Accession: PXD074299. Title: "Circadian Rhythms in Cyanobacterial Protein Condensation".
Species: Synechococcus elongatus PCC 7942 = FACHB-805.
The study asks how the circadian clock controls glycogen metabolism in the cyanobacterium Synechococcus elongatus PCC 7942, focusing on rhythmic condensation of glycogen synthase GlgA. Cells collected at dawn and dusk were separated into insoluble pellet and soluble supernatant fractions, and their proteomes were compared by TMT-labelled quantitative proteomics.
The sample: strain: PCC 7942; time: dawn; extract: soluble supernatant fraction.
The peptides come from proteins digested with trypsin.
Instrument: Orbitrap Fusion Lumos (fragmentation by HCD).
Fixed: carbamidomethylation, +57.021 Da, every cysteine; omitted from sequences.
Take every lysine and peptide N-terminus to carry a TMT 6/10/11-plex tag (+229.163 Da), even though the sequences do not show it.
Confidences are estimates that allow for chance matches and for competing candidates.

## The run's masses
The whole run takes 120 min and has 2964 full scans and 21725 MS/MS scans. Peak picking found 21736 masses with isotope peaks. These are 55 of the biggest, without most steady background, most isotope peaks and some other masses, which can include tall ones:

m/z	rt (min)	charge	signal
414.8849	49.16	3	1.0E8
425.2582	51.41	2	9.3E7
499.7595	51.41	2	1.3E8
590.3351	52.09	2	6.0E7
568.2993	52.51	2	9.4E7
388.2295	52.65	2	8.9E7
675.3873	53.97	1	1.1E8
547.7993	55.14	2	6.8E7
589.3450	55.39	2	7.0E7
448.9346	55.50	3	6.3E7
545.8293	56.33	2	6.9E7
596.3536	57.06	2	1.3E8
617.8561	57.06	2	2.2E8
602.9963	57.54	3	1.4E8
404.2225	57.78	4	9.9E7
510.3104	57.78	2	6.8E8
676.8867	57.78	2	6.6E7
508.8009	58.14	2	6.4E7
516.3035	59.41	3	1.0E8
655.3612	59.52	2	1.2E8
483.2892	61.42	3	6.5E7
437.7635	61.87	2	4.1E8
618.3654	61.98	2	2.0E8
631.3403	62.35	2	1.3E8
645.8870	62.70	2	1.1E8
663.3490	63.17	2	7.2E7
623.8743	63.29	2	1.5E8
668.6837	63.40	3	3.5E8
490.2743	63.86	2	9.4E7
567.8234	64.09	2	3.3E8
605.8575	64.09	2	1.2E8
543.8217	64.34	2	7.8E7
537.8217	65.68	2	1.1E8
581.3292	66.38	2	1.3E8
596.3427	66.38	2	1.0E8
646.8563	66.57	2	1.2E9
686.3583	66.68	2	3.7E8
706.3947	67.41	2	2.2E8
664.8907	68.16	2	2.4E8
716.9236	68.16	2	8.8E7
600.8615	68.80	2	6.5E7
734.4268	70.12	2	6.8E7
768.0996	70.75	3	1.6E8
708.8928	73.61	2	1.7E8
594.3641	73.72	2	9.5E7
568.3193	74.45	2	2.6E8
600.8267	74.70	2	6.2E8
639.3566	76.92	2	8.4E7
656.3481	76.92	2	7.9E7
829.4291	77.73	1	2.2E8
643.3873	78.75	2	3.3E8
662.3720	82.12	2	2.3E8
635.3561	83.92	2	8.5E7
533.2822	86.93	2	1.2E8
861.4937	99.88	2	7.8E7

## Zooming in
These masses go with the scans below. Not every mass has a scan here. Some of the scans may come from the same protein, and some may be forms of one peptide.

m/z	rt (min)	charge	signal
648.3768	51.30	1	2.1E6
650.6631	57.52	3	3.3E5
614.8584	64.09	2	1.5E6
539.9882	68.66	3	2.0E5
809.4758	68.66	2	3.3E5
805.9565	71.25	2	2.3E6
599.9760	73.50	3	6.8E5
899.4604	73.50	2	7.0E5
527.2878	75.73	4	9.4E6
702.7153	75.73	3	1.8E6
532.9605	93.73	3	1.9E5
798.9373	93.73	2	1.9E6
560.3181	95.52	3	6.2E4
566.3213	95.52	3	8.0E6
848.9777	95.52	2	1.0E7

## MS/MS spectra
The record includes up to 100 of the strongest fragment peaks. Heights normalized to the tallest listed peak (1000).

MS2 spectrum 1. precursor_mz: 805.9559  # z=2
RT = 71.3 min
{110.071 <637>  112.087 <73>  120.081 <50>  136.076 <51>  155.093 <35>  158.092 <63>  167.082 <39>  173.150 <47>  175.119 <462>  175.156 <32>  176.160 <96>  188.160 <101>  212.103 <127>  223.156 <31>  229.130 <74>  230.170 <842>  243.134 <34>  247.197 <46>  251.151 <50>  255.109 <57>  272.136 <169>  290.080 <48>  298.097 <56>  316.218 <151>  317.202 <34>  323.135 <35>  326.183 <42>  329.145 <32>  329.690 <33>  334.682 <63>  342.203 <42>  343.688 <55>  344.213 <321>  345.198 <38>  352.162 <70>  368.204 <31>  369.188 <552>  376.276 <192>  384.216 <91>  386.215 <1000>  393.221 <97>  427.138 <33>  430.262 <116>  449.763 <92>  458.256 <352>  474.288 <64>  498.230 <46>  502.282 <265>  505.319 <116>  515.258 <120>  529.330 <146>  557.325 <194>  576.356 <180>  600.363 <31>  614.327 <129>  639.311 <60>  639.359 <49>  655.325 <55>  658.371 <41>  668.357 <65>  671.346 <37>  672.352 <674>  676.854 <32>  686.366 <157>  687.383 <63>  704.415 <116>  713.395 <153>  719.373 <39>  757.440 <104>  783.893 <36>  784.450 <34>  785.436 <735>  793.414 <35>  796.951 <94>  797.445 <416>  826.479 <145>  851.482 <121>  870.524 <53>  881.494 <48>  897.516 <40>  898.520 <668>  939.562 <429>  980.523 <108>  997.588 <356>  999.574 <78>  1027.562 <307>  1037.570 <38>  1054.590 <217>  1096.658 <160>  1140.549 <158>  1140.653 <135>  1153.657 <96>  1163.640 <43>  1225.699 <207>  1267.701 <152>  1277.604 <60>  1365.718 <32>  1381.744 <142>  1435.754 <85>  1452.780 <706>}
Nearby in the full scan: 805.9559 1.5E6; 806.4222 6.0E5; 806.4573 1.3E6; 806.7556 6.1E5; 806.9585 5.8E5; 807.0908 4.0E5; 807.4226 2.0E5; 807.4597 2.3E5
Fragment assignments: [(112.087, "immonium R-NH3"), (158.092, "y1-NH3"), (175.119, "y1"), (212.103, "internal-PN"), (230.170, "tag ion"), (272.136, "y2-NH3"), (316.218, "a1"), (329.145, "internal-NVD"), (342.203, "internal-DLL"), (344.213, "b1"), (368.204, "y3-H2O"), (369.188, "y3-NH3"), (386.215, "y3"), (430.262, "a2"), (458.256, "b2"), (498.230, "y4-NH3"), (515.258, "y4"), (529.330, "a3"), (557.325, "b3"), (614.327, "y5"), (655.325, "b4-NH3"), (672.352, "b4"), (713.395, "y6"), (757.440, "a5"), (785.436, "b5"), (796.951, "precursor-H2O^2"), (797.445, "precursor-NH3^2"), (826.479, "y7"), (870.524, "a6"), (881.494, "b6-NH3"), (898.520, "b6"), (939.562, "y8"), (997.588, "b7"), (1037.570, "y9-NH3"), (1054.590, "y9"), (1096.658, "b8"), (1153.657, "y10"), (1225.699, "b9"), (1267.701, "y11")]
Rank 1: NNVDLLVVEPNR, 99%

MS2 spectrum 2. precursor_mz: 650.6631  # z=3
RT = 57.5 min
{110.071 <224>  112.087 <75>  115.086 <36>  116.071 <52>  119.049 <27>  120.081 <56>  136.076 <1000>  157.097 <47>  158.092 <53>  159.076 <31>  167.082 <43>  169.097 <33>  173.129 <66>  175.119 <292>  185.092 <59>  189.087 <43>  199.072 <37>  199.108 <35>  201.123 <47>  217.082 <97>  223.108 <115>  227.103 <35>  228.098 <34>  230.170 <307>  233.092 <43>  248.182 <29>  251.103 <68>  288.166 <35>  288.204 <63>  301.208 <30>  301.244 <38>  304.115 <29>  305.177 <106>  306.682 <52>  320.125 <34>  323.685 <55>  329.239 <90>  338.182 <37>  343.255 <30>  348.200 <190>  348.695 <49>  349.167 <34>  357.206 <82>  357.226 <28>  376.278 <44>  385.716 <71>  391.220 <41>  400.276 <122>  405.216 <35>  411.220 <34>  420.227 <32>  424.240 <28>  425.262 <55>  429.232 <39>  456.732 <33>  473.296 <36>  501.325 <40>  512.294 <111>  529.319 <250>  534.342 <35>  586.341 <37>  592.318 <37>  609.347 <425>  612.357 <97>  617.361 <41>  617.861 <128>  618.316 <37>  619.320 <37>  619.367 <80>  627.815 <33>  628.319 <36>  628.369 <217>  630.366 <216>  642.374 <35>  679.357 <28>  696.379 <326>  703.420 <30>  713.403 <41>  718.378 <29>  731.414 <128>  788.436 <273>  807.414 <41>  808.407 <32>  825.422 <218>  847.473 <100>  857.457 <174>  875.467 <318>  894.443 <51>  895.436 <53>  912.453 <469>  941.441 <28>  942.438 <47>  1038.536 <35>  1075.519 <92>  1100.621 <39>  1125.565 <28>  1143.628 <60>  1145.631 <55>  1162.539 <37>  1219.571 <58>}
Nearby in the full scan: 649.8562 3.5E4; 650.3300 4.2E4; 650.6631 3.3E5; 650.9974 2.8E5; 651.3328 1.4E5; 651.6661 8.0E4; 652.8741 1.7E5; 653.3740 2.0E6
Fragment assignments: [(110.071, "immonium H"), (112.087, "immonium R-NH3"), (136.076, "immonium Y"), (157.097, "internal-SP-CO"), (158.092, "y1-NH3"), (159.076, "internal-TG"), (167.082, "internal-SP-H2O"), (175.119, "y1"), (185.092, "internal-SP"), (189.087, "internal-SE-CO"), (199.072, "internal-SE-H2O"), (217.082, "internal-SE"), (223.108, "internal-SY-CO"), (230.170, "tag ion"), (233.092, "internal-SY-H2O"), (251.103, "internal-SY"), (288.204, "y2"), (301.244, "a1"), (304.115, "internal-SES"), (305.177, "y5^2"), (329.239, "b1"), (338.182, "internal-SHL"), (348.695, "y6^2"), (400.276, "b2"), (425.262, "y3"), (456.732, "y8^2"), (501.325, "a3"), (512.294, "y4"), (529.319, "b3"), (592.318, "y5-NH3"), (609.347, "y5"), (612.357, "b4-H2O"), (630.366, "b4"), (679.357, "y6-NH3"), (696.379, "y6"), (703.420, "a5"), (713.403, "b5-H2O"), (731.414, "b5"), (788.436, "b6"), (807.414, "y7-H2O"), (808.407, "y7-H2O+i"), (825.422, "y7"), (847.473, "a7"), (857.457, "b7-H2O"), (875.467, "b7"), (894.443, "y8-H2O"), (895.436, "y8-NH3"), (912.453, "y8"), (1038.536, "b8"), (1075.519, "y9"), (1125.565, "b9"), (1162.539, "y10"), (1219.571, "y11")]
Rank 1: VAETTGSYSESPSHLR, 99%

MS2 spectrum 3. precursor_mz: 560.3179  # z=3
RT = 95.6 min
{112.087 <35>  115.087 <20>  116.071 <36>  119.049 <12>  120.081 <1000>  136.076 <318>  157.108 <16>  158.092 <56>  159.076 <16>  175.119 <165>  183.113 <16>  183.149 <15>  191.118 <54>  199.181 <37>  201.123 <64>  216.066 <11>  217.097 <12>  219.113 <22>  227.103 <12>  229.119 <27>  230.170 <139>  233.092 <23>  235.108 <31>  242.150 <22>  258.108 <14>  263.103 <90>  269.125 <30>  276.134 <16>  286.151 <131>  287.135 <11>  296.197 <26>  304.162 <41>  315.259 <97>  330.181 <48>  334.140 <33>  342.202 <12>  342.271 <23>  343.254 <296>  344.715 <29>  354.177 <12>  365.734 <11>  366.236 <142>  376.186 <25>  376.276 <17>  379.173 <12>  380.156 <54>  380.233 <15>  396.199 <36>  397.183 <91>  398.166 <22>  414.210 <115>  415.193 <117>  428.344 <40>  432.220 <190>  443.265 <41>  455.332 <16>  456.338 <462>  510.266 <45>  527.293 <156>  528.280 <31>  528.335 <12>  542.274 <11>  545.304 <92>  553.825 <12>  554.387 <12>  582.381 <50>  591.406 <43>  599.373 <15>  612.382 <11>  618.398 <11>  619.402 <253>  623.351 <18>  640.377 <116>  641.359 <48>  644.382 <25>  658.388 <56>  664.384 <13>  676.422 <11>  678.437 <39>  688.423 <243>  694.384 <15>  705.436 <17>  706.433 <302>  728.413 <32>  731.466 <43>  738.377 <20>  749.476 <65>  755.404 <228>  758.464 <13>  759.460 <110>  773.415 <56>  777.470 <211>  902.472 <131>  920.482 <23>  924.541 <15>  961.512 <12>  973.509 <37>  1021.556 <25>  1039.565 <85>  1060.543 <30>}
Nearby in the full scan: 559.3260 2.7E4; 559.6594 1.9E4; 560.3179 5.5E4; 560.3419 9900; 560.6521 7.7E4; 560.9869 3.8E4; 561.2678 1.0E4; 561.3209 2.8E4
Fragment assignments: [(112.087, "immonium R-NH3"), (120.081, "immonium F"), (136.076, "immonium Y"), (157.108, "y1-H2O"), (158.092, "y1-NH3"), (159.076, "internal-SA"), (175.119, "y1"), (191.118, "internal-AF-CO"), (201.123, "internal-DL-CO"), (219.113, "internal-AF"), (229.119, "internal-DL"), (230.170, "tag ion"), (235.108, "internal-FD-CO"), (242.150, "internal-IQ"), (263.103, "internal-FD"), (269.125, "y2-NH3"), (286.151, "y2"), (315.259, "a1"), (334.140, "internal-AFD"), (342.202, "internal-DLI"), (343.254, "b1"), (376.186, "internal-FDL"), (396.199, "y3-H2O"), (397.183, "y3-NH3"), (414.210, "y3"), (428.344, "a2"), (456.338, "b2"), (510.266, "y4-NH3"), (527.293, "y4"), (591.406, "a3"), (619.402, "b3"), (623.351, "y5-NH3"), (640.377, "y5"), (678.437, "a4"), (688.423, "b4-H2O"), (706.433, "b4"), (738.377, "y6-NH3"), (749.476, "a5"), (755.404, "y6"), (759.460, "b5-H2O"), (777.470, "b5"), (902.472, "y7"), (924.541, "b6"), (973.509, "y8"), (1021.556, "b7-H2O"), (1039.565, "b7"), (1060.543, "y9")]
Rank 1: ILYSAFDLIQE[-18.0106]R, 80%; ILYSAFD[-18.0106]LIQER, 5%
The fragments leave the site open.

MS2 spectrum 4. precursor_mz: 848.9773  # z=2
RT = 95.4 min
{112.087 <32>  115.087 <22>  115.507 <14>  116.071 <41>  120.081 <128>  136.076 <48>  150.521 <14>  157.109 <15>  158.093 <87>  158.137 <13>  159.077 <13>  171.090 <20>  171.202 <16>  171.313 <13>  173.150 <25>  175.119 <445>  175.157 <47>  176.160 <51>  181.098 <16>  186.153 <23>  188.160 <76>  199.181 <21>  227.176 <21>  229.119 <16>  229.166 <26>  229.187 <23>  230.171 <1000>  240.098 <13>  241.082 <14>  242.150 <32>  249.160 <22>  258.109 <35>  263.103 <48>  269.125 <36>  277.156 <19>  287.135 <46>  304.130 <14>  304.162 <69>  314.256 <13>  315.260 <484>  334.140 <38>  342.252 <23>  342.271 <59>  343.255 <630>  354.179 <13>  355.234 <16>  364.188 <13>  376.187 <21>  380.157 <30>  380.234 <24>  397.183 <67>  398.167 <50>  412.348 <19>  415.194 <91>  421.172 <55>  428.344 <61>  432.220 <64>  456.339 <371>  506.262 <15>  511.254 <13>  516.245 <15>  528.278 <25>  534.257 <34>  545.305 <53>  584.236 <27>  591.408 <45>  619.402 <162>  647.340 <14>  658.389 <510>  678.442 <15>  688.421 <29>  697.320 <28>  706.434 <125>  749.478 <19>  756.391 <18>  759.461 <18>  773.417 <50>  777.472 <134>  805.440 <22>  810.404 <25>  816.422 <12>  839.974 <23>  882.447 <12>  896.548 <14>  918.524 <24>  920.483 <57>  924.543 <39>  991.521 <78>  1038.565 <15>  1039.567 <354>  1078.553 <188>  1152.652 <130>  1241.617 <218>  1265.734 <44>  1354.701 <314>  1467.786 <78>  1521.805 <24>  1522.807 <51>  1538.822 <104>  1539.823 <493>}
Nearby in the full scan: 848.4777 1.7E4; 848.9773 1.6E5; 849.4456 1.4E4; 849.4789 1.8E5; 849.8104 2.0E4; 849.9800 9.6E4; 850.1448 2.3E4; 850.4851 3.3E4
Fragment assignments: [(112.087, "immonium R-NH3"), (120.081, "immonium F"), (136.076, "immonium Y"), (157.109, "y1-H2O"), (158.093, "y1-NH3"), (159.077, "internal-SA"), (175.119, "y1"), (199.181, "internal-LI-CO"), (227.176, "internal-LI"), (229.119, "internal-DL"), (230.171, "tag ion"), (240.098, "internal-QE-H2O"), (242.150, "internal-IQ"), (249.160, "internal-LY-CO"), (258.109, "internal-QE"), (263.103, "internal-FD"), (277.156, "internal-LY"), (287.135, "y2-NH3"), (304.162, "y2"), (315.260, "a1"), (334.140, "internal-AFD"), (343.255, "b1"), (355.234, "internal-LIQ"), (364.188, "internal-LYS"), (376.187, "internal-FDL"), (415.194, "y3-NH3"), (421.172, "internal-SAFD"), (428.344, "a2"), (432.220, "y3"), (456.339, "b2"), (528.278, "y4-NH3"), (545.305, "y4"), (591.408, "a3"), (619.402, "b3"), (658.389, "y5"), (678.442, "a4"), (688.421, "b4-H2O"), (706.434, "b4"), (749.478, "a5"), (756.391, "y6-NH3"), (759.461, "b5-H2O"), (773.417, "y6"), (777.472, "b5"), (839.974, "precursor-H2O^2"), (896.548, "a6"), (920.483, "y7"), (924.543, "b6"), (991.521, "y8"), (1039.567, "b7"), (1078.553, "y9"), (1152.652, "b8"), (1241.617, "y10"), (1265.734, "b9"), (1354.701, "y11")]
Rank 1: ILYSAFDLIQER, 99%

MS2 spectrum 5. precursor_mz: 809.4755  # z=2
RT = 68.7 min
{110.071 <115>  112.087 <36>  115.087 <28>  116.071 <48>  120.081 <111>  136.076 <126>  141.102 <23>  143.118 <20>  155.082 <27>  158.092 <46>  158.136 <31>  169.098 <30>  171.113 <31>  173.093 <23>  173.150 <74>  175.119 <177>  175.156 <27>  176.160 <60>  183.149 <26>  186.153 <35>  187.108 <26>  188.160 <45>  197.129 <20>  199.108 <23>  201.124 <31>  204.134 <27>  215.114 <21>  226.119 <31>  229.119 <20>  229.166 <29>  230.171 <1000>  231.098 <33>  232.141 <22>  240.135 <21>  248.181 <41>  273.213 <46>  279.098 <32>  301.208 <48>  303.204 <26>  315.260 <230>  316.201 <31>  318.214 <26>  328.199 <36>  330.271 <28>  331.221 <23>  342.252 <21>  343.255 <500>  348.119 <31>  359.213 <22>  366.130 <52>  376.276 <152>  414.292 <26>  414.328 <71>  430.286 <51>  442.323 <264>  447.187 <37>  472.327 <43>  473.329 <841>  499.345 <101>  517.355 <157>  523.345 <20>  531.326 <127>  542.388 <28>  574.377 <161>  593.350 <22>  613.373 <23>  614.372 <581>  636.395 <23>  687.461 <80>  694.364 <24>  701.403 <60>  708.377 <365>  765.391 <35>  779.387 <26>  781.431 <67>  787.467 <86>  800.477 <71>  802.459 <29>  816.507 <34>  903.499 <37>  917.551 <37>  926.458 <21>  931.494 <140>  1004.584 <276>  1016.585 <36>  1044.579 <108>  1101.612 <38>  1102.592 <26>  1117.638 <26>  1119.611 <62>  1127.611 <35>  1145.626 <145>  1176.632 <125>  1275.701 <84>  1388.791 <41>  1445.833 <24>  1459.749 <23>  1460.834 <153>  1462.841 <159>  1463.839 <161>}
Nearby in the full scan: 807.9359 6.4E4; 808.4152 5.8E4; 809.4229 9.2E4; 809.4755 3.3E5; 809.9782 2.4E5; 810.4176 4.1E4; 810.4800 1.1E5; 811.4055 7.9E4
Fragment assignments: [(171.113, "internal-TP-CO"), (199.108, "internal-TP"), (230.171, "tag ion"), (231.098, "internal-TE"), (315.260, "a1"), (343.255, "b1"), (376.276, "y1"), (414.328, "a2"), (442.323, "b2"), (473.329, "y2"), (499.345, "b3"), (574.377, "y3"), (614.372, "b4"), (687.461, "y4"), (701.403, "b5"), (800.477, "precursor-H2O^2"), (802.459, "b6"), (816.507, "y5"), (903.499, "a7"), (917.551, "y6"), (931.494, "b7"), (1004.584, "y7"), (1016.585, "a8"), (1044.579, "b8"), (1102.592, "y8-NH3"), (1117.638, "a9"), (1119.611, "y8"), (1127.611, "b9-H2O"), (1145.626, "b9"), (1176.632, "y9"), (1275.701, "y10")]
Rank 1: LVGN[+0.9840]STELTPK, 99%

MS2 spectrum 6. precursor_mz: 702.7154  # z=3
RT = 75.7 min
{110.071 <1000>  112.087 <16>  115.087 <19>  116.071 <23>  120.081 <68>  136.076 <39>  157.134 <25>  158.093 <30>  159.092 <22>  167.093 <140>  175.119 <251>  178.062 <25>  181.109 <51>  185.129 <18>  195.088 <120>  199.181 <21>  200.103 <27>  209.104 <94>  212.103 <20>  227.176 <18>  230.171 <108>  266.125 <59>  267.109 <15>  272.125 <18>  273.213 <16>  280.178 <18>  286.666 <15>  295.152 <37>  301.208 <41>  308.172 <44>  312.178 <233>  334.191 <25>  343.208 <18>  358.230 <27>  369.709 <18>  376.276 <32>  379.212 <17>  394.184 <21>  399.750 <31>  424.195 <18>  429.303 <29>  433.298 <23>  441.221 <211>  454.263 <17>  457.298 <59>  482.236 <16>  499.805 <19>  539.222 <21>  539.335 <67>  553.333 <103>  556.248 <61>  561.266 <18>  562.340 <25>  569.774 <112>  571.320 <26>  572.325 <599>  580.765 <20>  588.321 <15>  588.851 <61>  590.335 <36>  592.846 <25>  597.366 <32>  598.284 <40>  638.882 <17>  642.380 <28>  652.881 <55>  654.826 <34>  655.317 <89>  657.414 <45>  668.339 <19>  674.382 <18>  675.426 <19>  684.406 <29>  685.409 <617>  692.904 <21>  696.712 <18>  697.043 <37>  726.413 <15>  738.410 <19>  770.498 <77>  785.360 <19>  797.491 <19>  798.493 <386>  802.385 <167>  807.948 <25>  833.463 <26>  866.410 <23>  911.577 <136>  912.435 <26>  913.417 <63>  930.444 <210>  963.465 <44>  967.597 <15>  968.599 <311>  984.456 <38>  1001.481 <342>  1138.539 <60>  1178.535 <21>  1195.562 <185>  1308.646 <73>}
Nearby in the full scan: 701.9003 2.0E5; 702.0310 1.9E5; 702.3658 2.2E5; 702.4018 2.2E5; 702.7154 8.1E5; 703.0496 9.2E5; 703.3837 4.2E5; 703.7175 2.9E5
Fragment assignments: [(110.071, "immonium H"), (112.087, "immonium R-NH3"), (120.081, "immonium F"), (158.093, "y1-NH3"), (167.093, "internal-GH-CO"), (175.119, "y1"), (181.109, "internal-HA-CO"), (195.088, "internal-GH"), (199.181, "internal-LI-CO"), (200.103, "internal-AQ"), (209.104, "internal-HA"), (227.176, "internal-LI"), (230.171, "tag ion"), (266.125, "internal-GHA"), (267.109, "internal-EH"), (272.125, "internal-GVD"), (273.213, "a1"), (295.152, "y2-NH3"), (301.208, "b1"), (308.172, "internal-LGH"), (312.178, "y2"), (358.230, "b2"), (379.212, "internal-LGHA"), (394.184, "internal-GHAQ"), (424.195, "y3-NH3"), (429.303, "a3"), (441.221, "y3"), (457.298, "b3"), (539.222, "y4-NH3"), (553.333, "b9^2"), (556.248, "y4"), (561.266, "y9-NH3^2"), (569.774, "y9^2"), (572.325, "b4"), (588.851, "b10^2"), (598.284, "y10^2"), (652.881, "b11^2"), (654.826, "y11^2"), (655.317, "y5"), (657.414, "a5"), (685.409, "b5"), (696.712, "precursor-H2O^3"), (697.043, "precursor-NH3^3"), (726.413, "b12^2"), (770.498, "a6"), (785.360, "y6-NH3"), (798.493, "b6"), (802.385, "y6"), (833.463, "b14^2"), (911.577, "b7"), (912.435, "y7-H2O"), (913.417, "y7-NH3"), (930.444, "y7"), (968.599, "b8"), (984.456, "y8-NH3"), (1001.481, "y8"), (1138.539, "y9"), (1178.535, "y10-NH3"), (1195.562, "y10"), (1308.646, "y11")]
Rank 1: AGVDLILGHAQFVDEHR, 99%

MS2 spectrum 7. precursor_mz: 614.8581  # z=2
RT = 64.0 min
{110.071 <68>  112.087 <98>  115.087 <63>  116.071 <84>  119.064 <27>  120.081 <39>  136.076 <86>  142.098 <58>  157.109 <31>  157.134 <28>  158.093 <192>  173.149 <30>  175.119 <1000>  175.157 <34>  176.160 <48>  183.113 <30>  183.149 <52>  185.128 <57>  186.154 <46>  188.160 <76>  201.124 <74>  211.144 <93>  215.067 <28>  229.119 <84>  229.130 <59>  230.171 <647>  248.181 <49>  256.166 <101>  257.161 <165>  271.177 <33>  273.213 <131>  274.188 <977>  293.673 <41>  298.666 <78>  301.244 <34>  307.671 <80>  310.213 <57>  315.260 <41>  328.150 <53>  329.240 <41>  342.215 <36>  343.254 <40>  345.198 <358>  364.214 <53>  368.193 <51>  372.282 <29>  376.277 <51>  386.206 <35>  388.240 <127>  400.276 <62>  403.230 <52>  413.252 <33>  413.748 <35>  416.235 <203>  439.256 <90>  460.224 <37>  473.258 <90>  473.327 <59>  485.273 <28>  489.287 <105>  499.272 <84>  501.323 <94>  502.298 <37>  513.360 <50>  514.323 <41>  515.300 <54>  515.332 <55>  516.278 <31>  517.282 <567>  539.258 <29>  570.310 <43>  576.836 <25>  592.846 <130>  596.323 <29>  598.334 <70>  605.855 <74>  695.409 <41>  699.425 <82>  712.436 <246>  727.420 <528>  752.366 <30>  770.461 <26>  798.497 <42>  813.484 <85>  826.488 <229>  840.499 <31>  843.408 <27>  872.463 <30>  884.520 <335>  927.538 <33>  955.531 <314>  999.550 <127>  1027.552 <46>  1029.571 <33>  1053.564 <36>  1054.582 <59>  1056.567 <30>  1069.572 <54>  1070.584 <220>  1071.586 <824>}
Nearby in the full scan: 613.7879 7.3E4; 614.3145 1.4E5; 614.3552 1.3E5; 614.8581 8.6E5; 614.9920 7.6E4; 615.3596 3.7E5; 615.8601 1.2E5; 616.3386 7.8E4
Fragment assignments: [(112.087, "immonium R-NH3"), (157.109, "y1-H2O"), (158.093, "y1-NH3"), (175.119, "y1"), (183.149, "internal-PL-CO"), (201.124, "internal-VE-CO"), (211.144, "internal-PL"), (229.119, "internal-VE"), (230.171, "tag ion"), (257.161, "y2-NH3"), (274.188, "y2"), (310.213, "internal-PLV"), (345.198, "b1"), (386.206, "y3-NH3"), (388.240, "a2"), (403.230, "y3"), (416.235, "b2"), (439.256, "internal-PLVE"), (485.273, "y4-NH3"), (489.287, "a3"), (499.272, "b3-H2O"), (502.298, "y4"), (517.282, "b3"), (596.323, "b4-H2O"), (605.855, "precursor-H2O^2"), (695.409, "y6-NH3"), (699.425, "a5"), (712.436, "y6"), (727.420, "b5"), (798.497, "a6"), (813.484, "y7"), (826.488, "b6"), (884.520, "y8"), (927.538, "a7"), (955.531, "b7")]
Rank 1: N[+0.9840]ATPLVEVR, 99%

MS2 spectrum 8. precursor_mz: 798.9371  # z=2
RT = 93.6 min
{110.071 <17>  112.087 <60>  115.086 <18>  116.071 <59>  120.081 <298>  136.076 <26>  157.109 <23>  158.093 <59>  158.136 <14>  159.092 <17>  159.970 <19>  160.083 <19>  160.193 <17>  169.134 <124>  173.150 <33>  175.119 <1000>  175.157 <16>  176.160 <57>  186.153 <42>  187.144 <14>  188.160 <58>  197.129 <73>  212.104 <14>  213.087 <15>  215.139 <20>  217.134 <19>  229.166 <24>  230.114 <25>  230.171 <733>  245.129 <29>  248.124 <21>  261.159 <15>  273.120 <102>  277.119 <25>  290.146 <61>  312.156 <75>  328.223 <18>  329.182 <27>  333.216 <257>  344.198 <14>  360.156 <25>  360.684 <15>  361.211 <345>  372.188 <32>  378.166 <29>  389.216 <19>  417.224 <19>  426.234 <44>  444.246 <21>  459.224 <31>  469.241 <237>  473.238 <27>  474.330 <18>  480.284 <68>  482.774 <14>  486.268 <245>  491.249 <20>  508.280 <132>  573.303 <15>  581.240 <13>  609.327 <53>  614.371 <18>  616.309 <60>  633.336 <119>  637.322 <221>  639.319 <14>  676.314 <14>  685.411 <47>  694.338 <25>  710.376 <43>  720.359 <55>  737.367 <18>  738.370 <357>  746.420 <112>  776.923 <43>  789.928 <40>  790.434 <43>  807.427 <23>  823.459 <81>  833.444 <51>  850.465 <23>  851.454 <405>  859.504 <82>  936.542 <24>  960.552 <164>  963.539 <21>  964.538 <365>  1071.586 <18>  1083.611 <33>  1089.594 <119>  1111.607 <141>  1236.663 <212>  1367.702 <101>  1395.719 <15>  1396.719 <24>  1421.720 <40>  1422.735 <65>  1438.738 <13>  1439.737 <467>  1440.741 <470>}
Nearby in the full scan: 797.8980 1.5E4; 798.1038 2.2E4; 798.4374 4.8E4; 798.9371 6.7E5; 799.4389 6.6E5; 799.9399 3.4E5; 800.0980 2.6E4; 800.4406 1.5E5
Fragment assignments: [(112.087, "immonium R-NH3"), (120.081, "immonium F"), (157.109, "y1-H2O"), (158.093, "y1-NH3"), (169.134, "internal-PV-CO"), (175.119, "y1"), (187.144, "internal-TI-CO"), (197.129, "internal-PV"), (215.139, "internal-TI"), (217.134, "internal-FP-CO"), (230.171, "tag ion"), (245.129, "internal-FP"), (261.159, "internal-LF"), (273.120, "y2-NH3"), (277.119, "internal-FE"), (290.146, "y2"), (312.156, "internal-PVD"), (328.223, "internal-TIL"), (333.216, "a1"), (344.198, "internal-FPV"), (360.156, "internal-FET-H2O"), (361.211, "b1"), (372.188, "y3-NH3"), (378.166, "internal-FET"), (389.216, "y3"), (459.224, "internal-FPVD"), (469.241, "y4-NH3"), (480.284, "a2"), (486.268, "y4"), (491.249, "internal-FETI"), (508.280, "b2"), (609.327, "a3"), (616.309, "y5-NH3"), (633.336, "y5"), (637.322, "b3"), (710.376, "a4"), (720.359, "b4-H2O"), (738.370, "b4"), (746.420, "y6"), (789.928, "precursor-H2O^2"), (790.434, "precursor-H2O^2+i"), (823.459, "a5"), (833.444, "b5-H2O"), (851.454, "b5"), (859.504, "y7"), (936.542, "a6"), (960.552, "y8"), (964.538, "b6"), (1071.586, "y9-H2O"), (1083.611, "a7"), (1089.594, "y9"), (1111.607, "b7"), (1236.663, "y10")]
Rank 1: MFETILFPVDR, 99%

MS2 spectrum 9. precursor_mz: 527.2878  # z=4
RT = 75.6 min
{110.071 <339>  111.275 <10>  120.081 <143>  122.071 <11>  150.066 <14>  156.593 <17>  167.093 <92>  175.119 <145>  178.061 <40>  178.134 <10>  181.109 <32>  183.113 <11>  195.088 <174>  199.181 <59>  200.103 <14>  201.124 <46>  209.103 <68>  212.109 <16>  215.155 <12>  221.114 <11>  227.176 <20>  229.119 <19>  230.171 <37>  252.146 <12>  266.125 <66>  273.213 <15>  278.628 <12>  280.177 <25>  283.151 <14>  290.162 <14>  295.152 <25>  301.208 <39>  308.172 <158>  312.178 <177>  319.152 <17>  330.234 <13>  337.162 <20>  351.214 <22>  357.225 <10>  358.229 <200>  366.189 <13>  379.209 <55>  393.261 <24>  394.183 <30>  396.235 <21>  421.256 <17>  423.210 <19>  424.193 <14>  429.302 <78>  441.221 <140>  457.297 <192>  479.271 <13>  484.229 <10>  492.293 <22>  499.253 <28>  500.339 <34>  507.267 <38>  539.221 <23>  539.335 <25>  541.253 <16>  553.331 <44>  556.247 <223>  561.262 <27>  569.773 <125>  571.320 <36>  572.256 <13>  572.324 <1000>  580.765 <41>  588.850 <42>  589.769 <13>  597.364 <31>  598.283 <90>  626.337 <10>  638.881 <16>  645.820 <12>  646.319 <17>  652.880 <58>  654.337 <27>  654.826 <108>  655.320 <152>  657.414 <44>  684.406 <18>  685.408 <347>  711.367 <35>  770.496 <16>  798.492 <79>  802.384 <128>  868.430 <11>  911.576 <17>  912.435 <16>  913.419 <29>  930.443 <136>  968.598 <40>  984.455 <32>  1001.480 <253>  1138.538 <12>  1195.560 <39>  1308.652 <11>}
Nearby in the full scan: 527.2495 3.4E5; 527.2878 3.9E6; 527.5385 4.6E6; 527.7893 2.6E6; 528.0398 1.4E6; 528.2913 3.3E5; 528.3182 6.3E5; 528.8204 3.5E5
Same neutral mass as scan 6, in a different charge state and at about the same time. The peaks in common include that scan's y7, y8, y9, y9^2, y10, y10^2, y11 and y11^2.
Fragment assignments: [(110.071, "immonium H"), (120.081, "immonium F"), (156.593, "y2^2"), (167.093, "internal-GH-CO"), (175.119, "y1"), (181.109, "internal-HA-CO"), (195.088, "internal-GH"), (199.181, "internal-LI-CO"), (200.103, "internal-AQ"), (201.124, "internal-DL-CO"), (209.103, "internal-HA"), (212.109, "y3-H2O^2"), (221.114, "y3^2"), (227.176, "internal-LI"), (229.119, "internal-DL"), (230.171, "tag ion"), (266.125, "internal-GHA"), (273.213, "a1"), (278.628, "y4^2"), (295.152, "y2-NH3"), (301.208, "b1"), (308.172, "internal-LGH"), (312.178, "y2"), (330.234, "a2"), (337.162, "internal-HAQ"), (358.229, "b2"), (379.209, "internal-LGHA"), (394.183, "internal-GHAQ"), (421.256, "internal-ILGH"), (423.210, "y3-H2O"), (424.193, "y3-NH3"), (429.302, "a3"), (441.221, "y3"), (457.297, "b3"), (484.229, "internal-HAQF"), (539.221, "y4-NH3"), (553.331, "b9^2"), (556.247, "y4"), (561.262, "y9-NH3^2"), (569.773, "y9^2"), (572.324, "b4"), (588.850, "b10^2"), (589.769, "y10-NH3^2"), (598.283, "y10^2"), (645.820, "y11-H2O^2"), (646.319, "y11-H2O^2+i"), (652.880, "b11^2"), (654.826, "y11^2"), (655.320, "y5"), (657.414, "a5"), (685.408, "b5"), (711.367, "y12^2"), (770.496, "a6"), (798.492, "b6"), (802.384, "y6"), (911.576, "b7"), (912.435, "y7-H2O"), (913.419, "y7-NH3"), (930.443, "y7"), (968.598, "b8"), (984.455, "y8-NH3"), (1001.480, "y8"), (1138.538, "y9"), (1195.560, "y10"), (1308.652, "y11")]
Rank 1: AGVDLILGHAQFVDEHR, 99%

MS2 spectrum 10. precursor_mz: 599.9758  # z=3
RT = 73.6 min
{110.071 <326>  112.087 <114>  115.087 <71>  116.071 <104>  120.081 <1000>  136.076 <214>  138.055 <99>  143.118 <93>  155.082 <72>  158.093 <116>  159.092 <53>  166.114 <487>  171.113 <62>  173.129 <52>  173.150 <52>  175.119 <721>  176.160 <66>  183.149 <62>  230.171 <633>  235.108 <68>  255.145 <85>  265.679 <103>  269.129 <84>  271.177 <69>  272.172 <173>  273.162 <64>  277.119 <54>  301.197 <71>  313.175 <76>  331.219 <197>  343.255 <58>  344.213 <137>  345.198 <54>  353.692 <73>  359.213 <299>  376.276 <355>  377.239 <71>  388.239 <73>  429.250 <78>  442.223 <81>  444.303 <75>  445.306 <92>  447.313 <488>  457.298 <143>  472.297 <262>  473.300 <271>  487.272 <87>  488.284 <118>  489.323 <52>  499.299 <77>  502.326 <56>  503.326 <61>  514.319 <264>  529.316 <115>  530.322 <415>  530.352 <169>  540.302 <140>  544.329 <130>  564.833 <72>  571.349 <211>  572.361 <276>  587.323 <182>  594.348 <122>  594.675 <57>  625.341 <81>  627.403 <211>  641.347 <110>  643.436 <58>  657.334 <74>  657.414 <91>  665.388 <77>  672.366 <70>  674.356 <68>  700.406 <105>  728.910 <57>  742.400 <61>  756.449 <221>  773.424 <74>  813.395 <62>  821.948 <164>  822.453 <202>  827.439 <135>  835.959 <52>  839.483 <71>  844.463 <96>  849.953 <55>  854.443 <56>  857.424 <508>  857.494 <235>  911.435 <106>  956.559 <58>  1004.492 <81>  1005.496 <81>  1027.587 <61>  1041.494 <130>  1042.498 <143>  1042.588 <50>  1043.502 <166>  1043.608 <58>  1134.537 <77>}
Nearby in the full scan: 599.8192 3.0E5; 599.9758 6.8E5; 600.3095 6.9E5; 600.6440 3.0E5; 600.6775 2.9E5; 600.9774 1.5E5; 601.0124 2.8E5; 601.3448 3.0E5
Fragment assignments: [(120.081, "immonium F"), (136.076, "immonium Y"), (230.171, "tag ion"), (376.276, "y1"), (377.239, "b1"), (447.313, "y2"), (530.352, "y3-CH4SO"), (540.302, "b2"), (594.348, "y3"), (641.347, "b3"), (665.388, "y4"), (742.400, "b4"), (857.424, "b5"), (1004.492, "b6"), (1005.496, "b6+i")]
Rank 1: FYTTDFEAM[+15.9949]AK, 99%
Likely co-fragmented peptide: NLGLETVAVEVDRR, charge 3, m/z 600.68; its peaks: y1 175.119, y2 331.219, b2 457.298, b3 514.319, b4 627.403, y5 674.356, b5 756.449, y6 773.424, y7 844.463, b6 857.494, b7 956.559, b8 1027.587

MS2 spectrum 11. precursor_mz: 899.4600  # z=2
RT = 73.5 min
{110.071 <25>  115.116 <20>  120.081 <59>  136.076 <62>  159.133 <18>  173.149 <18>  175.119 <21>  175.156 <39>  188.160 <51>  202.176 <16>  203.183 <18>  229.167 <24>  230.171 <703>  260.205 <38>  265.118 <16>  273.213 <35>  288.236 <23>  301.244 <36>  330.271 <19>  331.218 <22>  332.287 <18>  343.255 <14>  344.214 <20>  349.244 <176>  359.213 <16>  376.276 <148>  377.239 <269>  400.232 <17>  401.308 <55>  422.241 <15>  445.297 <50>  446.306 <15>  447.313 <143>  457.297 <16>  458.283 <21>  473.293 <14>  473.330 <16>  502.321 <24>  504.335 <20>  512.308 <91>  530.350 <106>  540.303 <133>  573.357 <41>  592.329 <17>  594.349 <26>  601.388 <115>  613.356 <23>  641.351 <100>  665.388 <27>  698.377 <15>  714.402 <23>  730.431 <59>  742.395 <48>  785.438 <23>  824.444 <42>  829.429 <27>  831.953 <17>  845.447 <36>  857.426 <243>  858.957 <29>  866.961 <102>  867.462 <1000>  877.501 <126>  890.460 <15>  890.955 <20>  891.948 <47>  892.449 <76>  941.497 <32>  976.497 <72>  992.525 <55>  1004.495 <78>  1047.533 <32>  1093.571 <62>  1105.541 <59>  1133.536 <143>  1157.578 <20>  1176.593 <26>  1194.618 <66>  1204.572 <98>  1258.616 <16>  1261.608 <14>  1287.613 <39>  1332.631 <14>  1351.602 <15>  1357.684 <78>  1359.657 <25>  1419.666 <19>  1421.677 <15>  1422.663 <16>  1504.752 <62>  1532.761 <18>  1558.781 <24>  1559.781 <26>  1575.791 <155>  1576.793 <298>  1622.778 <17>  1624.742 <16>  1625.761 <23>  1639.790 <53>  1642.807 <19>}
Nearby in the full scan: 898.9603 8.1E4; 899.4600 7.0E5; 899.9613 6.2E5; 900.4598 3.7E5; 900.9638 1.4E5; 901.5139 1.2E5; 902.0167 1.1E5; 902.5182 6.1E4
Same neutral mass as scan 10, in a different charge state and at about the same time. Shared peaks include scan 10's b3, b4, b5, b6, y1, y2, y3 and y4.
Fragment assignments: [(120.081, "immonium F"), (136.076, "immonium Y"), (230.171, "tag ion"), (349.244, "a1"), (376.276, "y1"), (377.239, "b1"), (447.313, "y2"), (512.308, "a2"), (530.350, "y3-CH4SO"), (540.303, "b2"), (594.349, "y3"), (601.388, "y4-CH4SO"), (613.356, "a3"), (641.351, "b3"), (665.388, "y4"), (714.402, "a4"), (730.431, "y5-CH4SO"), (742.395, "b4"), (829.429, "a5"), (857.426, "b5"), (867.462, "precursor-CH4SO^2"), (877.501, "y6-CH4SO"), (890.460, "precursor-H2O^2"), (890.955, "precursor-NH3^2"), (941.497, "y6"), (976.497, "a6"), (992.525, "y7-CH4SO"), (1004.495, "b6"), (1093.571, "y8-CH4SO"), (1105.541, "a7"), (1133.536, "b7"), (1157.578, "y8"), (1176.593, "a8"), (1194.618, "y9-CH4SO"), (1204.572, "b8"), (1258.616, "y9"), (1287.613, "b9-CH4SO"), (1351.602, "b9"), (1357.684, "y10-CH4SO"), (1421.677, "y10"), (1422.663, "y10+i")]
Rank 1: FYTTDFEAM[+15.9949]AK, 99%

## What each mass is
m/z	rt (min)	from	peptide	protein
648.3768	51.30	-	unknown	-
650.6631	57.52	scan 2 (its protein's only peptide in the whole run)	VAETTGSYSESPSHLR	DNA mismatch repair protein MutL (Q31MA9) (rests on one peptide)
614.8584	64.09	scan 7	N[+0.9840]ATPLVEVR	rpsG
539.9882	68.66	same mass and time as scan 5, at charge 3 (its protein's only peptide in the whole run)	LVGN[+0.9840]STELTPK	Carboxymethylenebutenolidase (Q31PM0) (rests on one peptide)
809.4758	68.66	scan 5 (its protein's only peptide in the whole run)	LVGN[+0.9840]STELTPK	Carboxymethylenebutenolidase (Q31PM0) (rests on one peptide)
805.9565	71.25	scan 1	NNVDLLVVEPNR	SLH domain-containing protein (Q8GMR4)
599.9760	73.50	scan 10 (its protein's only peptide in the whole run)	FYTTDFEAM[+15.9949]AK	acsF (rests on one peptide)
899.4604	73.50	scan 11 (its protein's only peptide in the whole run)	FYTTDFEAM[+15.9949]AK	acsF (rests on one peptide)
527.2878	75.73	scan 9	AGVDLILGHAQFVDEHR	Glutathione reductase (Q31PZ6)
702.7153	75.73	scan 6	AGVDLILGHAQFVDEHR	Glutathione reductase (Q31PZ6)
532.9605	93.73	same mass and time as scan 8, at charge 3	MFETILFPVDR	UspA domain-containing protein (Q31P74)
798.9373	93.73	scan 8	MFETILFPVDR	UspA domain-containing protein (Q31P74)
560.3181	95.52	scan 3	ILYSAFDLIQE[-18.0106]R (site uncertain)	rpsG
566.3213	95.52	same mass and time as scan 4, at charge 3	ILYSAFDLIQER	rpsG
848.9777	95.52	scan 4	ILYSAFDLIQER	rpsG

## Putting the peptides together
- Scans 3, 4 and 7: 2 peptides of Small ribosomal subunit protein uS7 (rpsG, Q31PV3). These scans cover residues 42-53 and 68-76 of its 156 residues.